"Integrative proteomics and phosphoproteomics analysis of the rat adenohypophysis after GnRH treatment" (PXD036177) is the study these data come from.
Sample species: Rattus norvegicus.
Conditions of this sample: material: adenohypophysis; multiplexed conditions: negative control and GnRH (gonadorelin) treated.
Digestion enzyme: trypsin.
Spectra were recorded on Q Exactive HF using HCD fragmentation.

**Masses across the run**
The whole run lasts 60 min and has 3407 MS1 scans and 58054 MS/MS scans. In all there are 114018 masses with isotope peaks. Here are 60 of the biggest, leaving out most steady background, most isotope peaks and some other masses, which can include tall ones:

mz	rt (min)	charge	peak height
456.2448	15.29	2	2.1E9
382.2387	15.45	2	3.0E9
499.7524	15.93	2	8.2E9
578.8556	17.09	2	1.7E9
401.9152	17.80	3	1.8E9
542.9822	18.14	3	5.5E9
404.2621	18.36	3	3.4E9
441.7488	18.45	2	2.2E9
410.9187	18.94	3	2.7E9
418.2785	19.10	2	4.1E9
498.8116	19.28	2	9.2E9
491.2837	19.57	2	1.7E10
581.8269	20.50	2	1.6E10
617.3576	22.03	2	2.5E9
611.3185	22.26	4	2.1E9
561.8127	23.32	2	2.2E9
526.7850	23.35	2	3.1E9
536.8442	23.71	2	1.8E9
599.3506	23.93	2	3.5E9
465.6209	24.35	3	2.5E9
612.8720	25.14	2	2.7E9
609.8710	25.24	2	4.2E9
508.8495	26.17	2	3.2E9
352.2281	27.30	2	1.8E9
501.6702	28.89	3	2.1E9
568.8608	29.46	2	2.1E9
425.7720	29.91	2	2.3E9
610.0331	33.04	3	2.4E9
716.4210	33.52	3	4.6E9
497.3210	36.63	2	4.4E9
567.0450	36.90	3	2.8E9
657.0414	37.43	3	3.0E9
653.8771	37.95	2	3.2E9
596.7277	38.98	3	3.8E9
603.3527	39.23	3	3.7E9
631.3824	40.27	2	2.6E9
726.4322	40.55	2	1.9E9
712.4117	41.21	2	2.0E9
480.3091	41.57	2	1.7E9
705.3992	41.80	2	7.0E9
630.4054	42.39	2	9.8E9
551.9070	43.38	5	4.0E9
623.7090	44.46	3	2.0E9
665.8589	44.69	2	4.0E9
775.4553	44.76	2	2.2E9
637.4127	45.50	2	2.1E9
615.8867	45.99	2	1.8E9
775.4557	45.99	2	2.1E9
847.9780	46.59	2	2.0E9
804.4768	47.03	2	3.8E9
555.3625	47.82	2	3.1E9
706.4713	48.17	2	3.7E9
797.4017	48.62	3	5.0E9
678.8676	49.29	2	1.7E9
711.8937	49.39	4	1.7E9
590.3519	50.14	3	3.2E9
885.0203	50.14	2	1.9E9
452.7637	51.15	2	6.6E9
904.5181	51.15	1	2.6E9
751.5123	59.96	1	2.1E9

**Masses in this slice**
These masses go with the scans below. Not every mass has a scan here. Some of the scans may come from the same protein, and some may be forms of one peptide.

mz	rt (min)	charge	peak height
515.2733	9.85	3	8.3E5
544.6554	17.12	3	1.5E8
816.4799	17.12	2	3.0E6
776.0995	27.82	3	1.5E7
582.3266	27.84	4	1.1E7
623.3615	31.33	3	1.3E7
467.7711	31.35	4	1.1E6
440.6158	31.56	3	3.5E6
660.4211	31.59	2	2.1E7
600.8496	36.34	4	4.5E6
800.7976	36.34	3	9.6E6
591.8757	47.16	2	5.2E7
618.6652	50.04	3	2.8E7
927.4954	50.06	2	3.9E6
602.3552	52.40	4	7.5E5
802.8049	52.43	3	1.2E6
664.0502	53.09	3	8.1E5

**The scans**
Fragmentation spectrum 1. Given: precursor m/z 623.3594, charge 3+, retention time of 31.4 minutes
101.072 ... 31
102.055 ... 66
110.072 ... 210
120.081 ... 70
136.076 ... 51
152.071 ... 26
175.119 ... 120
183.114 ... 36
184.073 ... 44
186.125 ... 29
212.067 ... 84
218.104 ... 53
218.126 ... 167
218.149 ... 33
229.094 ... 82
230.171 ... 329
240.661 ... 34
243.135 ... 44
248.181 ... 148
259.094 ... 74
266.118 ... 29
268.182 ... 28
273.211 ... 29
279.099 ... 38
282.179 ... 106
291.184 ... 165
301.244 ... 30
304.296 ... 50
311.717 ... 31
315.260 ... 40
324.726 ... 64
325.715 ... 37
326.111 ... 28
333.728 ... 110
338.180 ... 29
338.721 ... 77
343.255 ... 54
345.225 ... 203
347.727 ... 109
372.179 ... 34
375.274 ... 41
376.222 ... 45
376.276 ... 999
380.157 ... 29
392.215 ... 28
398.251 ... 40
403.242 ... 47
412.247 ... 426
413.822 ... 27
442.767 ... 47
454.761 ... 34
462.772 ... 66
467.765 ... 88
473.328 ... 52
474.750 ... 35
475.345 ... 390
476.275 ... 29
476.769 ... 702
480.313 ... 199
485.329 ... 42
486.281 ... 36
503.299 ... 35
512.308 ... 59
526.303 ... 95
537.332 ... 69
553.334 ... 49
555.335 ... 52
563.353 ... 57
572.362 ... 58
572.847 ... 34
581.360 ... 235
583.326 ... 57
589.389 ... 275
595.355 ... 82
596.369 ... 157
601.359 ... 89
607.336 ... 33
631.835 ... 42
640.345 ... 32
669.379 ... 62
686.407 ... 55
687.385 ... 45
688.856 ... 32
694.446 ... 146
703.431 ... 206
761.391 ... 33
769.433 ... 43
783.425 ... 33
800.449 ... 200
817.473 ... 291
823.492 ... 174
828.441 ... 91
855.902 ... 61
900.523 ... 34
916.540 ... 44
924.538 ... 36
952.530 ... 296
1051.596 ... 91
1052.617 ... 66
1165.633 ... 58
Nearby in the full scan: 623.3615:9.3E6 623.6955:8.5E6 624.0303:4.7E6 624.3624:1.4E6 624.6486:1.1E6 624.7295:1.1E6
Top hit: (tmt)-LHTLEEVNNNVK(tmt)
Confidence: secure, 99%
Interpreted peaks: 376.276 is y1+ | 475.345 is y2+ | 589.389 is y3+ | 703.431 is y4+ | 817.473 is y5+ | 916.540 is y6+ | 343.255 is b1+ | 480.313 is b2+ | 240.661 is b2++ | 581.360 is b3+ | 291.184 is b3++ | 694.446 is b4+ | 347.727 is b4++ | 823.492 is b5+ | 412.247 is b5++ | 952.530 is b6+ | 476.769 is b6++ | 1051.596 is b7+ | 526.303 is b7++ | 1165.633 is b8+ | 583.326 is b8++ | 640.345 is b9++ | 572.362 is y3-NH3+ | 686.407 is y4-NH3+ | 800.449 is y5-NH3+ | 563.353 is b3-H2O+ | 282.179 is b3-H2O++ | 338.721 is b4-H2O++ | 403.242 is b5-H2O++ | 467.765 is b6-H2O++ | 631.835 is b9-NH3++ | 688.856 is b10-NH3++ | 315.260 is a1+ | 924.538 is a6+ | 229.094 is internal-NN | 243.135 is internal-LE | 259.094 is internal-EE | 372.179 is internal-LEE | 102.055 is immonium E | 110.072 is immonium H | 230.171 is cleaved tag

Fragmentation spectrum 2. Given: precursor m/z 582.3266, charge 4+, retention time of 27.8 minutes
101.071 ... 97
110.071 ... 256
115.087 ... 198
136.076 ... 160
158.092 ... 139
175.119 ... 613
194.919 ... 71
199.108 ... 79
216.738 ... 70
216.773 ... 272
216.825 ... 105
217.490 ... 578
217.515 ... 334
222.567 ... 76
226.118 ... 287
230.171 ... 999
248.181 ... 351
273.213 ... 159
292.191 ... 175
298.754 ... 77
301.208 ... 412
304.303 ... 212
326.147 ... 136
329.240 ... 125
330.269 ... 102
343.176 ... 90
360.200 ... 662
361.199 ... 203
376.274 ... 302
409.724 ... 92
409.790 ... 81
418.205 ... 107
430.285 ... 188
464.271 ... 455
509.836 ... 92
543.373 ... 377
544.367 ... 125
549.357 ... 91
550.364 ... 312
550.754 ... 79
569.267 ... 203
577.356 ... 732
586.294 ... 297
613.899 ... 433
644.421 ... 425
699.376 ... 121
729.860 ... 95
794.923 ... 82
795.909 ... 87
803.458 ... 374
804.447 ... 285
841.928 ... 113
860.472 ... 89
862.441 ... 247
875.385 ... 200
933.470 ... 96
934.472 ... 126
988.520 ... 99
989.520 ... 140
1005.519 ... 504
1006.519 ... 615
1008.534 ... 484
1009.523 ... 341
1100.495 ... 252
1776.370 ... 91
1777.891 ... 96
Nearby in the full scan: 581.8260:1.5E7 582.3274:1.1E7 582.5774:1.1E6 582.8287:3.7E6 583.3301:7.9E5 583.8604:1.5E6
Top hit: (tmt)-VTLTPQK(tmt)PQAEQEENR
Confidence: secure, 99%
Interpreted peaks: 175.119 is y1+ | 418.205 is y3+ | 875.385 is y7+ | 1100.495 is y9+ | 550.754 is y9++ | 841.928 is y12++ | 329.240 is b1+ | 430.285 is b2+ | 543.373 is b3+ | 644.421 is b4+ | 613.899 is b7++ | 158.092 is y1-NH3+ | 101.071 is immonium Q | 230.171 is cleaved tag
Likely co-fragmented peptide: (tmt)-AYIPEGQR/2 at m/z 581.83, with 360.200 is y3+ | 464.271 is b2+ | 577.356 is b3+ | 586.294 is y5+ | 699.376 is y6+ | 803.458 is b5+ | 860.472 is b6+ | 862.441 is y7+

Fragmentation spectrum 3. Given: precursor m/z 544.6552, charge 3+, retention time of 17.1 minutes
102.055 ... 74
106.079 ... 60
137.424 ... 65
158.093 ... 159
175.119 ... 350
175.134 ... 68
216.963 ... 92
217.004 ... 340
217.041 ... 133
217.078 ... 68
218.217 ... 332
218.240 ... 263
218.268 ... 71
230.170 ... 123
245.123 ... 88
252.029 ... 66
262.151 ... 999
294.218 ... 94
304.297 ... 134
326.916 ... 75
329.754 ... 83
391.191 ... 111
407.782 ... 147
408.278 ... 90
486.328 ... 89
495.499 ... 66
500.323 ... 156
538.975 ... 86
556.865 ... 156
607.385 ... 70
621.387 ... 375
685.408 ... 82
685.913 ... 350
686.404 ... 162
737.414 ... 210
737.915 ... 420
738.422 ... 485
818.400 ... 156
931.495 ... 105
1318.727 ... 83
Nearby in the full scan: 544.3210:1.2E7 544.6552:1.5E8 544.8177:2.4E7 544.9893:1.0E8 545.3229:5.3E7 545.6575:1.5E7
Top hit: (tmt)-K(tmt)VQGGALEESR
Confidence: secure, 99%
Interpreted peaks: 175.119 is y1+ | 262.151 is y2+ | 391.191 is y3+ | 818.400 is y8+ | 294.218 is b1++ | 407.782 is b3++ | 500.323 is b6++ | 556.865 is b7++ | 621.387 is b8++ | 685.913 is b9++ | 158.093 is y1-NH3+ | 245.123 is y2-NH3+ | 538.975 is p-NH3+++ | 102.055 is immonium E | 230.170 is cleaved tag

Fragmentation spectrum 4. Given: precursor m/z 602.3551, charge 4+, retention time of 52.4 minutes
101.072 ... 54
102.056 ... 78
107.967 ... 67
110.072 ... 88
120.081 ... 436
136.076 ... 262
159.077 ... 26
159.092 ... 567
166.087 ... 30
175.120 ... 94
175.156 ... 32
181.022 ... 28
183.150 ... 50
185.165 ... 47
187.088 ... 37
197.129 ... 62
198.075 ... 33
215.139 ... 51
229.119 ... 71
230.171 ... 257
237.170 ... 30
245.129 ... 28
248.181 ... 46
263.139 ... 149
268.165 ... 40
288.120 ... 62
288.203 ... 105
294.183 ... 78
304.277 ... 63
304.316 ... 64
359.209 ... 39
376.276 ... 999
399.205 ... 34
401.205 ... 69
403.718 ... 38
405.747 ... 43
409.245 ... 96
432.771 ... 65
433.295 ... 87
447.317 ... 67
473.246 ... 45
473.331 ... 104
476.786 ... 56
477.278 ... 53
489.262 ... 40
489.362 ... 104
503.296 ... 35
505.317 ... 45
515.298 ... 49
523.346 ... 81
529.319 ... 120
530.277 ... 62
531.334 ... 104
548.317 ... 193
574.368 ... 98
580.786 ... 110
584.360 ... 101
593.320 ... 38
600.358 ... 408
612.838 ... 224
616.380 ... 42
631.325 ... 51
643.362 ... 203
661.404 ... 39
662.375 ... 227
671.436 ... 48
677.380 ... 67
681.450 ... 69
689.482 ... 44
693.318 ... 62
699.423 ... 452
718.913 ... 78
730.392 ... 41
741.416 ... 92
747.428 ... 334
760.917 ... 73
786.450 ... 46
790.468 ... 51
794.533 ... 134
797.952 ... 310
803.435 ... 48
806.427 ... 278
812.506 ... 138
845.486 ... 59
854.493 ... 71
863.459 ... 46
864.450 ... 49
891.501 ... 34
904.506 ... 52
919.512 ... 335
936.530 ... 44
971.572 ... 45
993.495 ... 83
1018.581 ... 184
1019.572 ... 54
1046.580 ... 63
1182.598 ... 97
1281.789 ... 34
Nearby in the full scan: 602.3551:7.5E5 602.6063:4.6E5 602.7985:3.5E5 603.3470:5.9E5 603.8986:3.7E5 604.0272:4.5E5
Top hit: (tmt)-AVEAVLTGLVEAAPRPEVLSR
Confidence: secure, 99%
Interpreted peaks: 175.120 is y1+ | 477.278 is y8++ | 548.317 is y10++ | 612.838 is y11++ | 662.375 is y12++ | 718.913 is y13++ | 747.428 is y14++ | 797.952 is y15++ | 854.493 is y16++ | 529.319 is b3+ | 600.358 is b4+ | 699.423 is b5+ | 812.506 is b6+ | 245.129 is y2-NH3+ | 936.530 is y8-NH3+ | 845.486 is b15-NH3++ | 102.056 is immonium E | 230.171 is cleaved tag

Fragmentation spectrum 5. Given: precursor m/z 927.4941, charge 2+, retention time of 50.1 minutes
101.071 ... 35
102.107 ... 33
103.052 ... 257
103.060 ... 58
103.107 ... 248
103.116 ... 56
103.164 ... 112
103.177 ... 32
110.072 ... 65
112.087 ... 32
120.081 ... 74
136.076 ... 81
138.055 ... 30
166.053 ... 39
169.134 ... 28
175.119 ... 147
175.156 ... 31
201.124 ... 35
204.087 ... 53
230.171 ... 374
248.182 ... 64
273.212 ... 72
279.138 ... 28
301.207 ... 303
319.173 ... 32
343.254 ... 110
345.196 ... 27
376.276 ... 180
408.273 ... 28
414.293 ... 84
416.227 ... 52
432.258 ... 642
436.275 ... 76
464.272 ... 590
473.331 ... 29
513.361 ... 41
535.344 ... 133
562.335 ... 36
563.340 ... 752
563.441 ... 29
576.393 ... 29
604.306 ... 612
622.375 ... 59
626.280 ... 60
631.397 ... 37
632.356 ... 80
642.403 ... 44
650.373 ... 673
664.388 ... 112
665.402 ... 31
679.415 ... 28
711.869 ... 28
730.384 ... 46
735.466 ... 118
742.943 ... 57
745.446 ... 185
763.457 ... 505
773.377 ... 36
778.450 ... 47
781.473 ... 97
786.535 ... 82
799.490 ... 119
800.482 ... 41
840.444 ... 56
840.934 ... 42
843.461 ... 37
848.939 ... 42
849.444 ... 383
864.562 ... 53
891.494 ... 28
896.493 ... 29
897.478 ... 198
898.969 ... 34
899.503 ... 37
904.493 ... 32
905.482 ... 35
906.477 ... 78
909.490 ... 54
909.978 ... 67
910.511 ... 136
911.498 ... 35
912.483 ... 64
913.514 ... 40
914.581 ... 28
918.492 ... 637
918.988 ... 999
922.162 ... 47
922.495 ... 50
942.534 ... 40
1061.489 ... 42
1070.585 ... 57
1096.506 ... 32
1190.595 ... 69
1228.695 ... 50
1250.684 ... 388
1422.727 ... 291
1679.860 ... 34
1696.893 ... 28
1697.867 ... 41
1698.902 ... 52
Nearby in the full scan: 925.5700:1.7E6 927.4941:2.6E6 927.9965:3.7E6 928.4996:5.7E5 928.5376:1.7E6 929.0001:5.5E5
Top hit: (tmt)-LAVEALSSLDGDLSGR, carrying a sodium ion in place of a proton (+21.982 Da) at an undetermined site
Confidence: probable, 90%
Interpreted peaks: 175.119 is y1+ | 319.173 is y3+ | 432.258 is y4+ | 604.306 is y6+ | 343.254 is b1+ | 414.293 is b2+ | 513.361 is b3+ | 642.403 is b4+ | 1250.684 is b10+ | 1422.727 is b12+ | 1679.860 is b15+ | 918.492 is p-H2O++ | 918.988 is p-NH3++ | 112.087 is immonium R-NH3 | 230.171 is cleaved tag

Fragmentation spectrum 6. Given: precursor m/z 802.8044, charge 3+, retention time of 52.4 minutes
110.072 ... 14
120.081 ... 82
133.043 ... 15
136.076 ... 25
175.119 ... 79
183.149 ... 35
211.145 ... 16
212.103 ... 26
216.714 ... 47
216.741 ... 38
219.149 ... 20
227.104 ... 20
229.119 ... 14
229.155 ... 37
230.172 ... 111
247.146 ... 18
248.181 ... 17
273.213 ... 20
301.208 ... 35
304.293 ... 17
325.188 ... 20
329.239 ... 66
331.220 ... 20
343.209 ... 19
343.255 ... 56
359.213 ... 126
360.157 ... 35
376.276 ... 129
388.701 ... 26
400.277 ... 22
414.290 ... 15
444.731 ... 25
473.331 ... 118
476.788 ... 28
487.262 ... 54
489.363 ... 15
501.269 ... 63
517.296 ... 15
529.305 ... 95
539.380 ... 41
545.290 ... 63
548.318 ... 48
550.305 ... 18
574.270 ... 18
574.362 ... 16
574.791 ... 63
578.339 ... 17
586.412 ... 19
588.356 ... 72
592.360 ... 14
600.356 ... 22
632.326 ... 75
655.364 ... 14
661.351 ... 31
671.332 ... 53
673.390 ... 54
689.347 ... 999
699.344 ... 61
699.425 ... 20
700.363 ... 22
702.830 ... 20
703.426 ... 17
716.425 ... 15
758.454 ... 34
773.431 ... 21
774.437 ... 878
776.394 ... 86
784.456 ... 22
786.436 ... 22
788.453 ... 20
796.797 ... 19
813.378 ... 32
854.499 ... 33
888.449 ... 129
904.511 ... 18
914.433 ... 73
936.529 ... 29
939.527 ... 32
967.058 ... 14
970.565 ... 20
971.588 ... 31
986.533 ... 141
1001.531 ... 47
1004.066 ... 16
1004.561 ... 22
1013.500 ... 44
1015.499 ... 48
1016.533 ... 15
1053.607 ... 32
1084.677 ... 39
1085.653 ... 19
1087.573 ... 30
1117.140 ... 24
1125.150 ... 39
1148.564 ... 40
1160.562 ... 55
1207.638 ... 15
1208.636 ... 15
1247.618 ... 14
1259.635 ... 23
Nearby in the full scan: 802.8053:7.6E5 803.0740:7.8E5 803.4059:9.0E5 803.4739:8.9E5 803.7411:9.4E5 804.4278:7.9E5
The same neutral mass as scan 4, at another charge and at about the same time. Recurring here: that scan's b4+, b5+, y1+, y10++ and y16++.
Top hit: (tmt)-AVEAVLTGLVEAAPRPEVLSR
Confidence: probable, 90%
Interpreted peaks: 175.119 is y1+ | 548.318 is y10++ | 854.499 is y16++ | 1004.066 is y19++ | 1053.607 is y20++ | 301.208 is b1+ | 400.277 is b2+ | 600.356 is b4+ | 699.425 is b5+ | 967.058 is b17++ | 936.529 is y8-NH3+ | 1207.638 is y11-NH3+ | 273.213 is a1+ | 796.797 is p-H2O+++ | 230.172 is cleaved tag | 1004.561 is y19++ iso1 | 1208.636 is y11-NH3+ iso1

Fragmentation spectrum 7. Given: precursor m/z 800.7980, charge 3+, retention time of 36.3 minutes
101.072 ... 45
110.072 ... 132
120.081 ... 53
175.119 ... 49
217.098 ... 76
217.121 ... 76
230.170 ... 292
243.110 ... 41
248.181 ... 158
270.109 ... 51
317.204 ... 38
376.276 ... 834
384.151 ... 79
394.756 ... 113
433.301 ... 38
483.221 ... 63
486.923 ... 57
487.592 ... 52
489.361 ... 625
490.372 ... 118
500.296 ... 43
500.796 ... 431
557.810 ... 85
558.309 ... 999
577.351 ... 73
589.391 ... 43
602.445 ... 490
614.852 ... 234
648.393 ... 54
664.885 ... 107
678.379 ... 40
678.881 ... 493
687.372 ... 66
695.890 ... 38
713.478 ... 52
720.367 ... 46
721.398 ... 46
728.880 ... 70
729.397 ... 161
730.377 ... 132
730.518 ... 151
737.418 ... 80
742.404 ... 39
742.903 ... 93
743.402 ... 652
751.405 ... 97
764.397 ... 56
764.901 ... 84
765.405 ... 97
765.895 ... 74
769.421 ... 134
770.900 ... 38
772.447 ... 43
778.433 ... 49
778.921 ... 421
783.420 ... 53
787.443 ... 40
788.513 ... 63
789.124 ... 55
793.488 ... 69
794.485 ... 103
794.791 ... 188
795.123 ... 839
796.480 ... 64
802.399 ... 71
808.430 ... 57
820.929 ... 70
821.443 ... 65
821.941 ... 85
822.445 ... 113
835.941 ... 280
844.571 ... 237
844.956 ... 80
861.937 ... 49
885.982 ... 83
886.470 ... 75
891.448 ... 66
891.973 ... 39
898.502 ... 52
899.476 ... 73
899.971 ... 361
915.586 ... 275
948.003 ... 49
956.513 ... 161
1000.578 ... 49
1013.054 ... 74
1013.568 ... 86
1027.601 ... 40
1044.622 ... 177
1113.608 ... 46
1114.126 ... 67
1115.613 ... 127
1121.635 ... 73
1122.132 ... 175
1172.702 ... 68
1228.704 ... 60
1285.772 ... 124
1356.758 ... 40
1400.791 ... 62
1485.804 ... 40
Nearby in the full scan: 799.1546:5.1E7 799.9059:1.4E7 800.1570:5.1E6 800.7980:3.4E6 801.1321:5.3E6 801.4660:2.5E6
Top hit: (tmt)-SK(tmt)NPDDLQEANQLIK(tmt)
Confidence: secure, 99%
Interpreted peaks: 376.276 is y1+ | 489.361 is y2+ | 602.445 is y3+ | 915.586 is y6+ | 1044.622 is y7+ | 1285.772 is y9+ | 1400.791 is y10+ | 317.204 is b1+ | 788.513 is b3+ | 394.756 is b3++ | 1000.578 is b5+ | 500.796 is b5++ | 1115.613 is b6+ | 558.309 is b6++ | 1228.704 is b7+ | 614.852 is b7++ | 1356.758 is b8+ | 678.881 is b8++ | 1485.804 is b9+ | 743.402 is b9++ | 778.921 is b10++ | 835.941 is b11++ | 899.971 is b12++ | 956.513 is b13++ | 1013.054 is b14++ | 713.478 is y4-NH3+ | 1027.601 is y7-NH3+ | 948.003 is b13-NH3++ | 794.791 is p-H2O+++ | 795.123 is p-NH3+++ | 243.110 is internal-NQ | 101.072 is immonium Q | 230.170 is cleaved tag

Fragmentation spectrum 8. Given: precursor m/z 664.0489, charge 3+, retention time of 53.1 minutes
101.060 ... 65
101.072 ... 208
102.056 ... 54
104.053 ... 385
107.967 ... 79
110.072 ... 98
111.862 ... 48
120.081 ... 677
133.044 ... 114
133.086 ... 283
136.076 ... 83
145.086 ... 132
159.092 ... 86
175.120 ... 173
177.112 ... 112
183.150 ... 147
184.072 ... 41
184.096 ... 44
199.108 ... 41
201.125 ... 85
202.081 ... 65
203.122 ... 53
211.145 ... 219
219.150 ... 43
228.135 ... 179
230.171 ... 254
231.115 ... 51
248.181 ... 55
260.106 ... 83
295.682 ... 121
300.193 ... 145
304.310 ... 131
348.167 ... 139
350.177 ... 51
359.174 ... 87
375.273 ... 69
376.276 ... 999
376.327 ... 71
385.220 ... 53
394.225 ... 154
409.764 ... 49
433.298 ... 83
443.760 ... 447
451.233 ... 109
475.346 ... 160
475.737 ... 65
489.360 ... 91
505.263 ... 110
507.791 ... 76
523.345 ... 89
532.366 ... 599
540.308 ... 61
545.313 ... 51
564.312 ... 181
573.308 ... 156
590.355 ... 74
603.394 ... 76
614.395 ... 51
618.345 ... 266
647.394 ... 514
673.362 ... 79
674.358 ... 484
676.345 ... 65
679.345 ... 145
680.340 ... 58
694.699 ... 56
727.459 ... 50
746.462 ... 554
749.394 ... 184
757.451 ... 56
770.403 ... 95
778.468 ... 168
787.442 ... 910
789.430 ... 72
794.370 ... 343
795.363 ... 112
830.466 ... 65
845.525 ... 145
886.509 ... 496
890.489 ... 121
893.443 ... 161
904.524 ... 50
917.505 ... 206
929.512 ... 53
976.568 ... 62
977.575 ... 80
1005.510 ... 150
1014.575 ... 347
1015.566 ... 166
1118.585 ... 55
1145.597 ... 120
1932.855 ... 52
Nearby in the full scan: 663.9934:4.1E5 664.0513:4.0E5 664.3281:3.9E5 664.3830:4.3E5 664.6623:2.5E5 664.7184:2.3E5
Top hit: (tmt)-SEVELVQMVVDGVK(tmt)
Confidence: secure, 99%
Interpreted peaks: 376.276 is y1+ | 475.346 is y2+ | 532.366 is y3+ | 647.394 is y4+ | 746.462 is y5+ | 845.525 is y6+ | 976.568 is y7+ | 545.313 is b3+ | 674.358 is b4+ | 787.442 is b5+ | 886.509 is b6+ | 1014.575 is b7+ | 1145.597 is b8+ | 359.174 is internal-VQM | 101.072 is immonium Q | 102.056 is immonium E | 104.053 is immonium M | 230.171 is cleaved tag

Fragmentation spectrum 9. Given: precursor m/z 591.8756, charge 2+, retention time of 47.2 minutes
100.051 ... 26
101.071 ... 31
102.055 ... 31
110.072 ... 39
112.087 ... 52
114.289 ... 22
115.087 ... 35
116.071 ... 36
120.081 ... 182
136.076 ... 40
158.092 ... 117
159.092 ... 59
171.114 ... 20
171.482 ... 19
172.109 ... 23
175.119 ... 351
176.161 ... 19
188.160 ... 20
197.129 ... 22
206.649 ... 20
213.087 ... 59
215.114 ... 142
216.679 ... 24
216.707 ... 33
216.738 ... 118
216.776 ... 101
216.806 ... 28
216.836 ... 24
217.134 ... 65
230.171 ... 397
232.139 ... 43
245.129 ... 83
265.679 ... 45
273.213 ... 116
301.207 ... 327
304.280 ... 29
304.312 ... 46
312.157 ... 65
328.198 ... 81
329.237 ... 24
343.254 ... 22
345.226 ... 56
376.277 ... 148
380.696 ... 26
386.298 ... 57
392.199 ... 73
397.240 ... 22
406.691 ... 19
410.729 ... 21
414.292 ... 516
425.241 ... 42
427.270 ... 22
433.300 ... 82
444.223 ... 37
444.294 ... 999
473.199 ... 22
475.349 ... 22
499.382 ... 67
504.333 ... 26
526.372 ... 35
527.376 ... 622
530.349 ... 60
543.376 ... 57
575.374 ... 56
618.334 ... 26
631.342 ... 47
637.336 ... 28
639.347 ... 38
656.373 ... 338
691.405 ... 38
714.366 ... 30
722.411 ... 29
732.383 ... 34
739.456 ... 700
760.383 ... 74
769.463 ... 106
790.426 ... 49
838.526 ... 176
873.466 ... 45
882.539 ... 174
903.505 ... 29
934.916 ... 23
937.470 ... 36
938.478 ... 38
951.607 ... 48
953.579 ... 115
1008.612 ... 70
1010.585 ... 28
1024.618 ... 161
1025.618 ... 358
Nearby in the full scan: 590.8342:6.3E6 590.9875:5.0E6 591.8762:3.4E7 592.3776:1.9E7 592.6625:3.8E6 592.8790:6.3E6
Top hit: (tmt)-ALIPDVLGR
Confidence: secure, 99%
Interpreted peaks: 175.119 is y1+ | 232.139 is y2+ | 345.226 is y3+ | 444.294 is y4+ | 656.373 is y6+ | 769.463 is y7+ | 882.539 is y8+ | 301.207 is b1+ | 414.292 is b2+ | 527.376 is b3+ | 739.456 is b5+ | 838.526 is b6+ | 951.607 is b7+ | 158.092 is y1-NH3+ | 215.114 is y2-NH3+ | 328.198 is y3-NH3+ | 427.270 is y4-NH3+ | 639.347 is y6-NH3+ | 273.213 is a1+ | 386.298 is a2+ | 499.382 is a3+ | 171.114 is internal-LG | 213.087 is internal-PD | 312.157 is internal-PDV | 425.241 is internal-IPDV | 112.087 is immonium R-NH3 | 230.171 is cleaved tag

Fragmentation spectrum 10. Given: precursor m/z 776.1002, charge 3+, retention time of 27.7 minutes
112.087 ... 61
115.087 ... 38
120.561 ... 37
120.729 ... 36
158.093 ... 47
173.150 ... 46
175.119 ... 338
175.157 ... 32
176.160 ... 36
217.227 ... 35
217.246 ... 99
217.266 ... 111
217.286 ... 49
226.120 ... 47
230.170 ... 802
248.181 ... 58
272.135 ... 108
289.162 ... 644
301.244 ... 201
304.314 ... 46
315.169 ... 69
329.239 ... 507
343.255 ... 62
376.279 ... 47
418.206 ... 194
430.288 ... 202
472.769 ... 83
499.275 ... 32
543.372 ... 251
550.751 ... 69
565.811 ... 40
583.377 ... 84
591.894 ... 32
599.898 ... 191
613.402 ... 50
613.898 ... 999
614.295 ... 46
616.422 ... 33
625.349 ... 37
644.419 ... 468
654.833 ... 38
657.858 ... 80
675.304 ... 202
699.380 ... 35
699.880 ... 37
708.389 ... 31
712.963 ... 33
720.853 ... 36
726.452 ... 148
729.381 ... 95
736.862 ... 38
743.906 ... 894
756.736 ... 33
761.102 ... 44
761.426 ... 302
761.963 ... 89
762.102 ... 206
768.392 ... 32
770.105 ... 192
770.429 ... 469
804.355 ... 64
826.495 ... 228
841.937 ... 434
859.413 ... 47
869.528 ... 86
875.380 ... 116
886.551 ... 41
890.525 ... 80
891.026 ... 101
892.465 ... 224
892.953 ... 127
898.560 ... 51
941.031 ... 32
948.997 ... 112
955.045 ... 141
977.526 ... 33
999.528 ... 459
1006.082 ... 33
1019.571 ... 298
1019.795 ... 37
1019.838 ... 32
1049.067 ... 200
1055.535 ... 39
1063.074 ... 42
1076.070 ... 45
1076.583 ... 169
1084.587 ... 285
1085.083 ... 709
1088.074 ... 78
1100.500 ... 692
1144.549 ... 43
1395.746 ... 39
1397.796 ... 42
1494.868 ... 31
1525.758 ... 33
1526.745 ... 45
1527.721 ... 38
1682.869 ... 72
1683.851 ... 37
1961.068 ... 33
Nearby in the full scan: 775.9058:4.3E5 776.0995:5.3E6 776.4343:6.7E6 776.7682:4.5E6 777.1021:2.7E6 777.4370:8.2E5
Same neutral mass as scan 2, in a different charge state and at about the same time. The peaks in common include scan 2's b4+, b7++, y1+, y3+, y7+, y9+, y9++ and y12++.
Top hit: (tmt)-VTLTPQK(tmt)PQAEQEENR
Confidence: secure, 99%
Interpreted peaks: 175.119 is y1+ | 289.162 is y2+ | 418.206 is y3+ | 675.304 is y5+ | 804.355 is y6+ | 875.380 is y7+ | 1100.500 is y9+ | 550.751 is y9++ | 729.381 is y10++ | 1682.869 is y12+ | 841.937 is y12++ | 892.465 is y13++ | 948.997 is y14++ | 999.528 is y15++ | 329.239 is b1+ | 430.288 is b2+ | 543.372 is b3+ | 644.419 is b4+ | 869.528 is b6+ | 613.898 is b7++ | 726.452 is b9++ | 761.963 is b10++ | 826.495 is b11++ | 890.525 is b12++ | 955.045 is b13++ | 1019.571 is b14++ | 1076.583 is b15++ | 158.093 is y1-NH3+ | 272.135 is y2-NH3+ | 301.244 is a1+ | 616.422 is a4+ | 770.105 is p-H2O+++ | 770.429 is p-NH3+++ | 226.120 is internal-PQ | 583.377 is internal-PQK(tmt) | 112.087 is immonium R-NH3 | 230.170 is cleaved tag | 891.026 is b12++ iso1

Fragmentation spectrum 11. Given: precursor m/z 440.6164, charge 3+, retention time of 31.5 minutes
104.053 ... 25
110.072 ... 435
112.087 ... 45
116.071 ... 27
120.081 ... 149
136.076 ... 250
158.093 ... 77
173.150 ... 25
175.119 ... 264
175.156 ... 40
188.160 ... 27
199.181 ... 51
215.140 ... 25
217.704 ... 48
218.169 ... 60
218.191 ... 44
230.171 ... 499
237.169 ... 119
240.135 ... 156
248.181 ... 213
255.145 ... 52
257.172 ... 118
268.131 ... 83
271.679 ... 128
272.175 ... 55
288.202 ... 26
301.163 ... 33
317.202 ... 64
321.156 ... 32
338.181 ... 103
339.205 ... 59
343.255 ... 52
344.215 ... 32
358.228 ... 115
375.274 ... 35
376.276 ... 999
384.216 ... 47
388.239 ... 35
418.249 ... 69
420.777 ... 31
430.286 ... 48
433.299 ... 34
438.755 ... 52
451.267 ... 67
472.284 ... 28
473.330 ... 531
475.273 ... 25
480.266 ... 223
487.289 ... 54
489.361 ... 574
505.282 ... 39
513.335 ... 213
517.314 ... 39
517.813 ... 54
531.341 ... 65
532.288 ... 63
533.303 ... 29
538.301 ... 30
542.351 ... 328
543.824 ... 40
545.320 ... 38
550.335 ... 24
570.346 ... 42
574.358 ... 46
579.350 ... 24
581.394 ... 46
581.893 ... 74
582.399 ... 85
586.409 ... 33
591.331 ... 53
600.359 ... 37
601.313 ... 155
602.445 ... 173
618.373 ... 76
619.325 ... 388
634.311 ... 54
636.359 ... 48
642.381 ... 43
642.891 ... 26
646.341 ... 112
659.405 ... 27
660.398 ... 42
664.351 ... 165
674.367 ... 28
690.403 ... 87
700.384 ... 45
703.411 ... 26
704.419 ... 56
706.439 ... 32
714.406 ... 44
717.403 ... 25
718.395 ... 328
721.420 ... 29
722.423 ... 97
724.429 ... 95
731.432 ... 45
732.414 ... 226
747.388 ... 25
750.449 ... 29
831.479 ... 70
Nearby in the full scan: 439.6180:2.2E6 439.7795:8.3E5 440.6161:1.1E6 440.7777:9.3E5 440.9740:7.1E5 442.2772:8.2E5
Top hit: (tmt)-SASGSVILK(tmt)
Confidence: secure, 99%
Interpreted peaks: 376.276 is y1+ | 489.361 is y2+ | 602.445 is y3+ | 317.202 is b1+ | 388.239 is b2+ | 475.273 is b3+ | 532.288 is b4+ | 619.325 is b5+ | 718.395 is b6+ | 831.479 is b7+ | 601.313 is b5-H2O+ | 700.384 is b6-H2O+ | 591.331 is a5+ | 690.403 is a6+ | 230.171 is cleaved tag

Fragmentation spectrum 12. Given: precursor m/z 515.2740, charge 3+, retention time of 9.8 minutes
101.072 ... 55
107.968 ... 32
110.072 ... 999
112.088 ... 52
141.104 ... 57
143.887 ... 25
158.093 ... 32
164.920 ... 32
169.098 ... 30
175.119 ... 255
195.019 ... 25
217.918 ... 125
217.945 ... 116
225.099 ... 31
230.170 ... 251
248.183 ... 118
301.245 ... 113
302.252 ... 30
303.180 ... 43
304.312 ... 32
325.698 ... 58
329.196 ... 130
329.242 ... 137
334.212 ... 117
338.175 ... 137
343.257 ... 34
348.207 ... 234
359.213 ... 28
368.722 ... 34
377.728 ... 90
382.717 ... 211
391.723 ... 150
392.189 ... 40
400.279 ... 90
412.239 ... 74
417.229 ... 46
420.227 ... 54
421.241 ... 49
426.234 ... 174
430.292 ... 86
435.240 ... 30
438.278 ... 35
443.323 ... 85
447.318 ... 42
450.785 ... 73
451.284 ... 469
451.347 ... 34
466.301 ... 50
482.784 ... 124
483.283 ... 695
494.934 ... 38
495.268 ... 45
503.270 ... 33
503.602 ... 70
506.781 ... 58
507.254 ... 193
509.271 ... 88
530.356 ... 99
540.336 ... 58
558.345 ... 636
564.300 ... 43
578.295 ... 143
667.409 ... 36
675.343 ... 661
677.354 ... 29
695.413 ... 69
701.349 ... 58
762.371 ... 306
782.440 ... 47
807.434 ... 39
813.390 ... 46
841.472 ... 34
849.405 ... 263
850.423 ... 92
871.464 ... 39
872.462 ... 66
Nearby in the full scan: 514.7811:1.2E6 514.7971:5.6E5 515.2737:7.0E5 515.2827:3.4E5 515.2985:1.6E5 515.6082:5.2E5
Top hit: (tmt)-LSQHSSPASGTSR
Confidence: secure, 99%
Interpreted peaks: 175.119 is y1+ | 420.227 is y4+ | 507.254 is y5+ | 578.295 is y6+ | 675.343 is y7+ | 338.175 is y7++ | 762.371 is y8+ | 849.405 is y9+ | 343.257 is b1+ | 430.292 is b2+ | 558.345 is b3+ | 695.413 is b4+ | 348.207 is b4++ | 782.440 is b5+ | 391.723 is b5++ | 435.240 is b6++ | 158.093 is y1-NH3+ | 540.336 is b3-H2O+ | 382.717 is b5-H2O++ | 426.234 is b6-H2O++ | 530.356 is a3+ | 667.409 is a4+ | 509.271 is p-H2O+++ | 141.104 is internal-PA-CO | 169.098 is internal-PA | 225.099 is internal-HS | 101.072 is immonium Q | 110.072 is immonium H | 112.088 is immonium R-NH3 | 230.170 is cleaved tag

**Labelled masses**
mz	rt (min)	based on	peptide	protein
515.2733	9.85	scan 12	(tmt)-LSQHSSPASGTSR	Telo2
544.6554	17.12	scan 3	(tmt)-K(tmt)VQGGALEESR	Cct7
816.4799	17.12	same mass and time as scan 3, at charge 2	(tmt)-K(tmt)VQGGALEESR	Cct7
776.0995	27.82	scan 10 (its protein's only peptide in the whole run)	(tmt)-VTLTPQK(tmt)PQAEQEENR	Anapc1 (rests on one peptide)
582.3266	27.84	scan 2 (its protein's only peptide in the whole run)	(tmt)-VTLTPQK(tmt)PQAEQEENR	Anapc1 (rests on one peptide)
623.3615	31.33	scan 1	(tmt)-LHTLEEVNNNVK(tmt)	Gga3
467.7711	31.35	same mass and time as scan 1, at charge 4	(tmt)-LHTLEEVNNNVK(tmt)	Gga3
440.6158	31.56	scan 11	(tmt)-SASGSVILK(tmt)	Mpp2
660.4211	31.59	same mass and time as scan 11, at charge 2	(tmt)-SASGSVILK(tmt)	Mpp2
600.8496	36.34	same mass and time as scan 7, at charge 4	(tmt)-SK(tmt)NPDDLQEANQLIK(tmt)	Gga3
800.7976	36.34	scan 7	(tmt)-SK(tmt)NPDDLQEANQLIK(tmt)	Gga3
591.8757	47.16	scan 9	(tmt)-ALIPDVLGR	Cct7
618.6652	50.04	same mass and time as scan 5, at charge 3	(tmt)-LAVEALSSLDGDLSGR, carrying a sodium ion in place of a proton (+21.982 Da) at an undetermined site	Ckb
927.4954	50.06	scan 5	(tmt)-LAVEALSSLDGDLSGR + a sodium ion in place of a proton (+21.982 Da) (site open)	Ckb
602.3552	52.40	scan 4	(tmt)-AVEAVLTGLVEAAPRPEVLSR	Telo2
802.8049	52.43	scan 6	(tmt)-AVEAVLTGLVEAAPRPEVLSR	Telo2
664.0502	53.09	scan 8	(tmt)-SEVELVQMVVDGVK(tmt)	Ckb

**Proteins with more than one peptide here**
- Scans 1 and 7: 2 peptides of ADP-ribosylation factor-binding protein GGA3 (Gga3, A0A0G2JV04). These scans cover residues 184-198 and 215-226 of its 727 residues.
- Scans 3 and 9: 2 peptides of T-complex protein 1 subunit eta (Cct7, A0A8I6AR12). These scans cover residues 199-209 and 336-344 of its 544 residues.
- Scans 4, 6 and 12: 2 peptides of Telomere length regulation protein TEL2 homolog (Telo2, D3ZQ30). These scans cover residues 269-289 and 639-651 of its 840 residues.
- Scans 5 and 8: 2 peptides of Creatine kinase B-type (Ckb, P07335). These scans cover residues 157-172 and 345-358 of its 381 residues.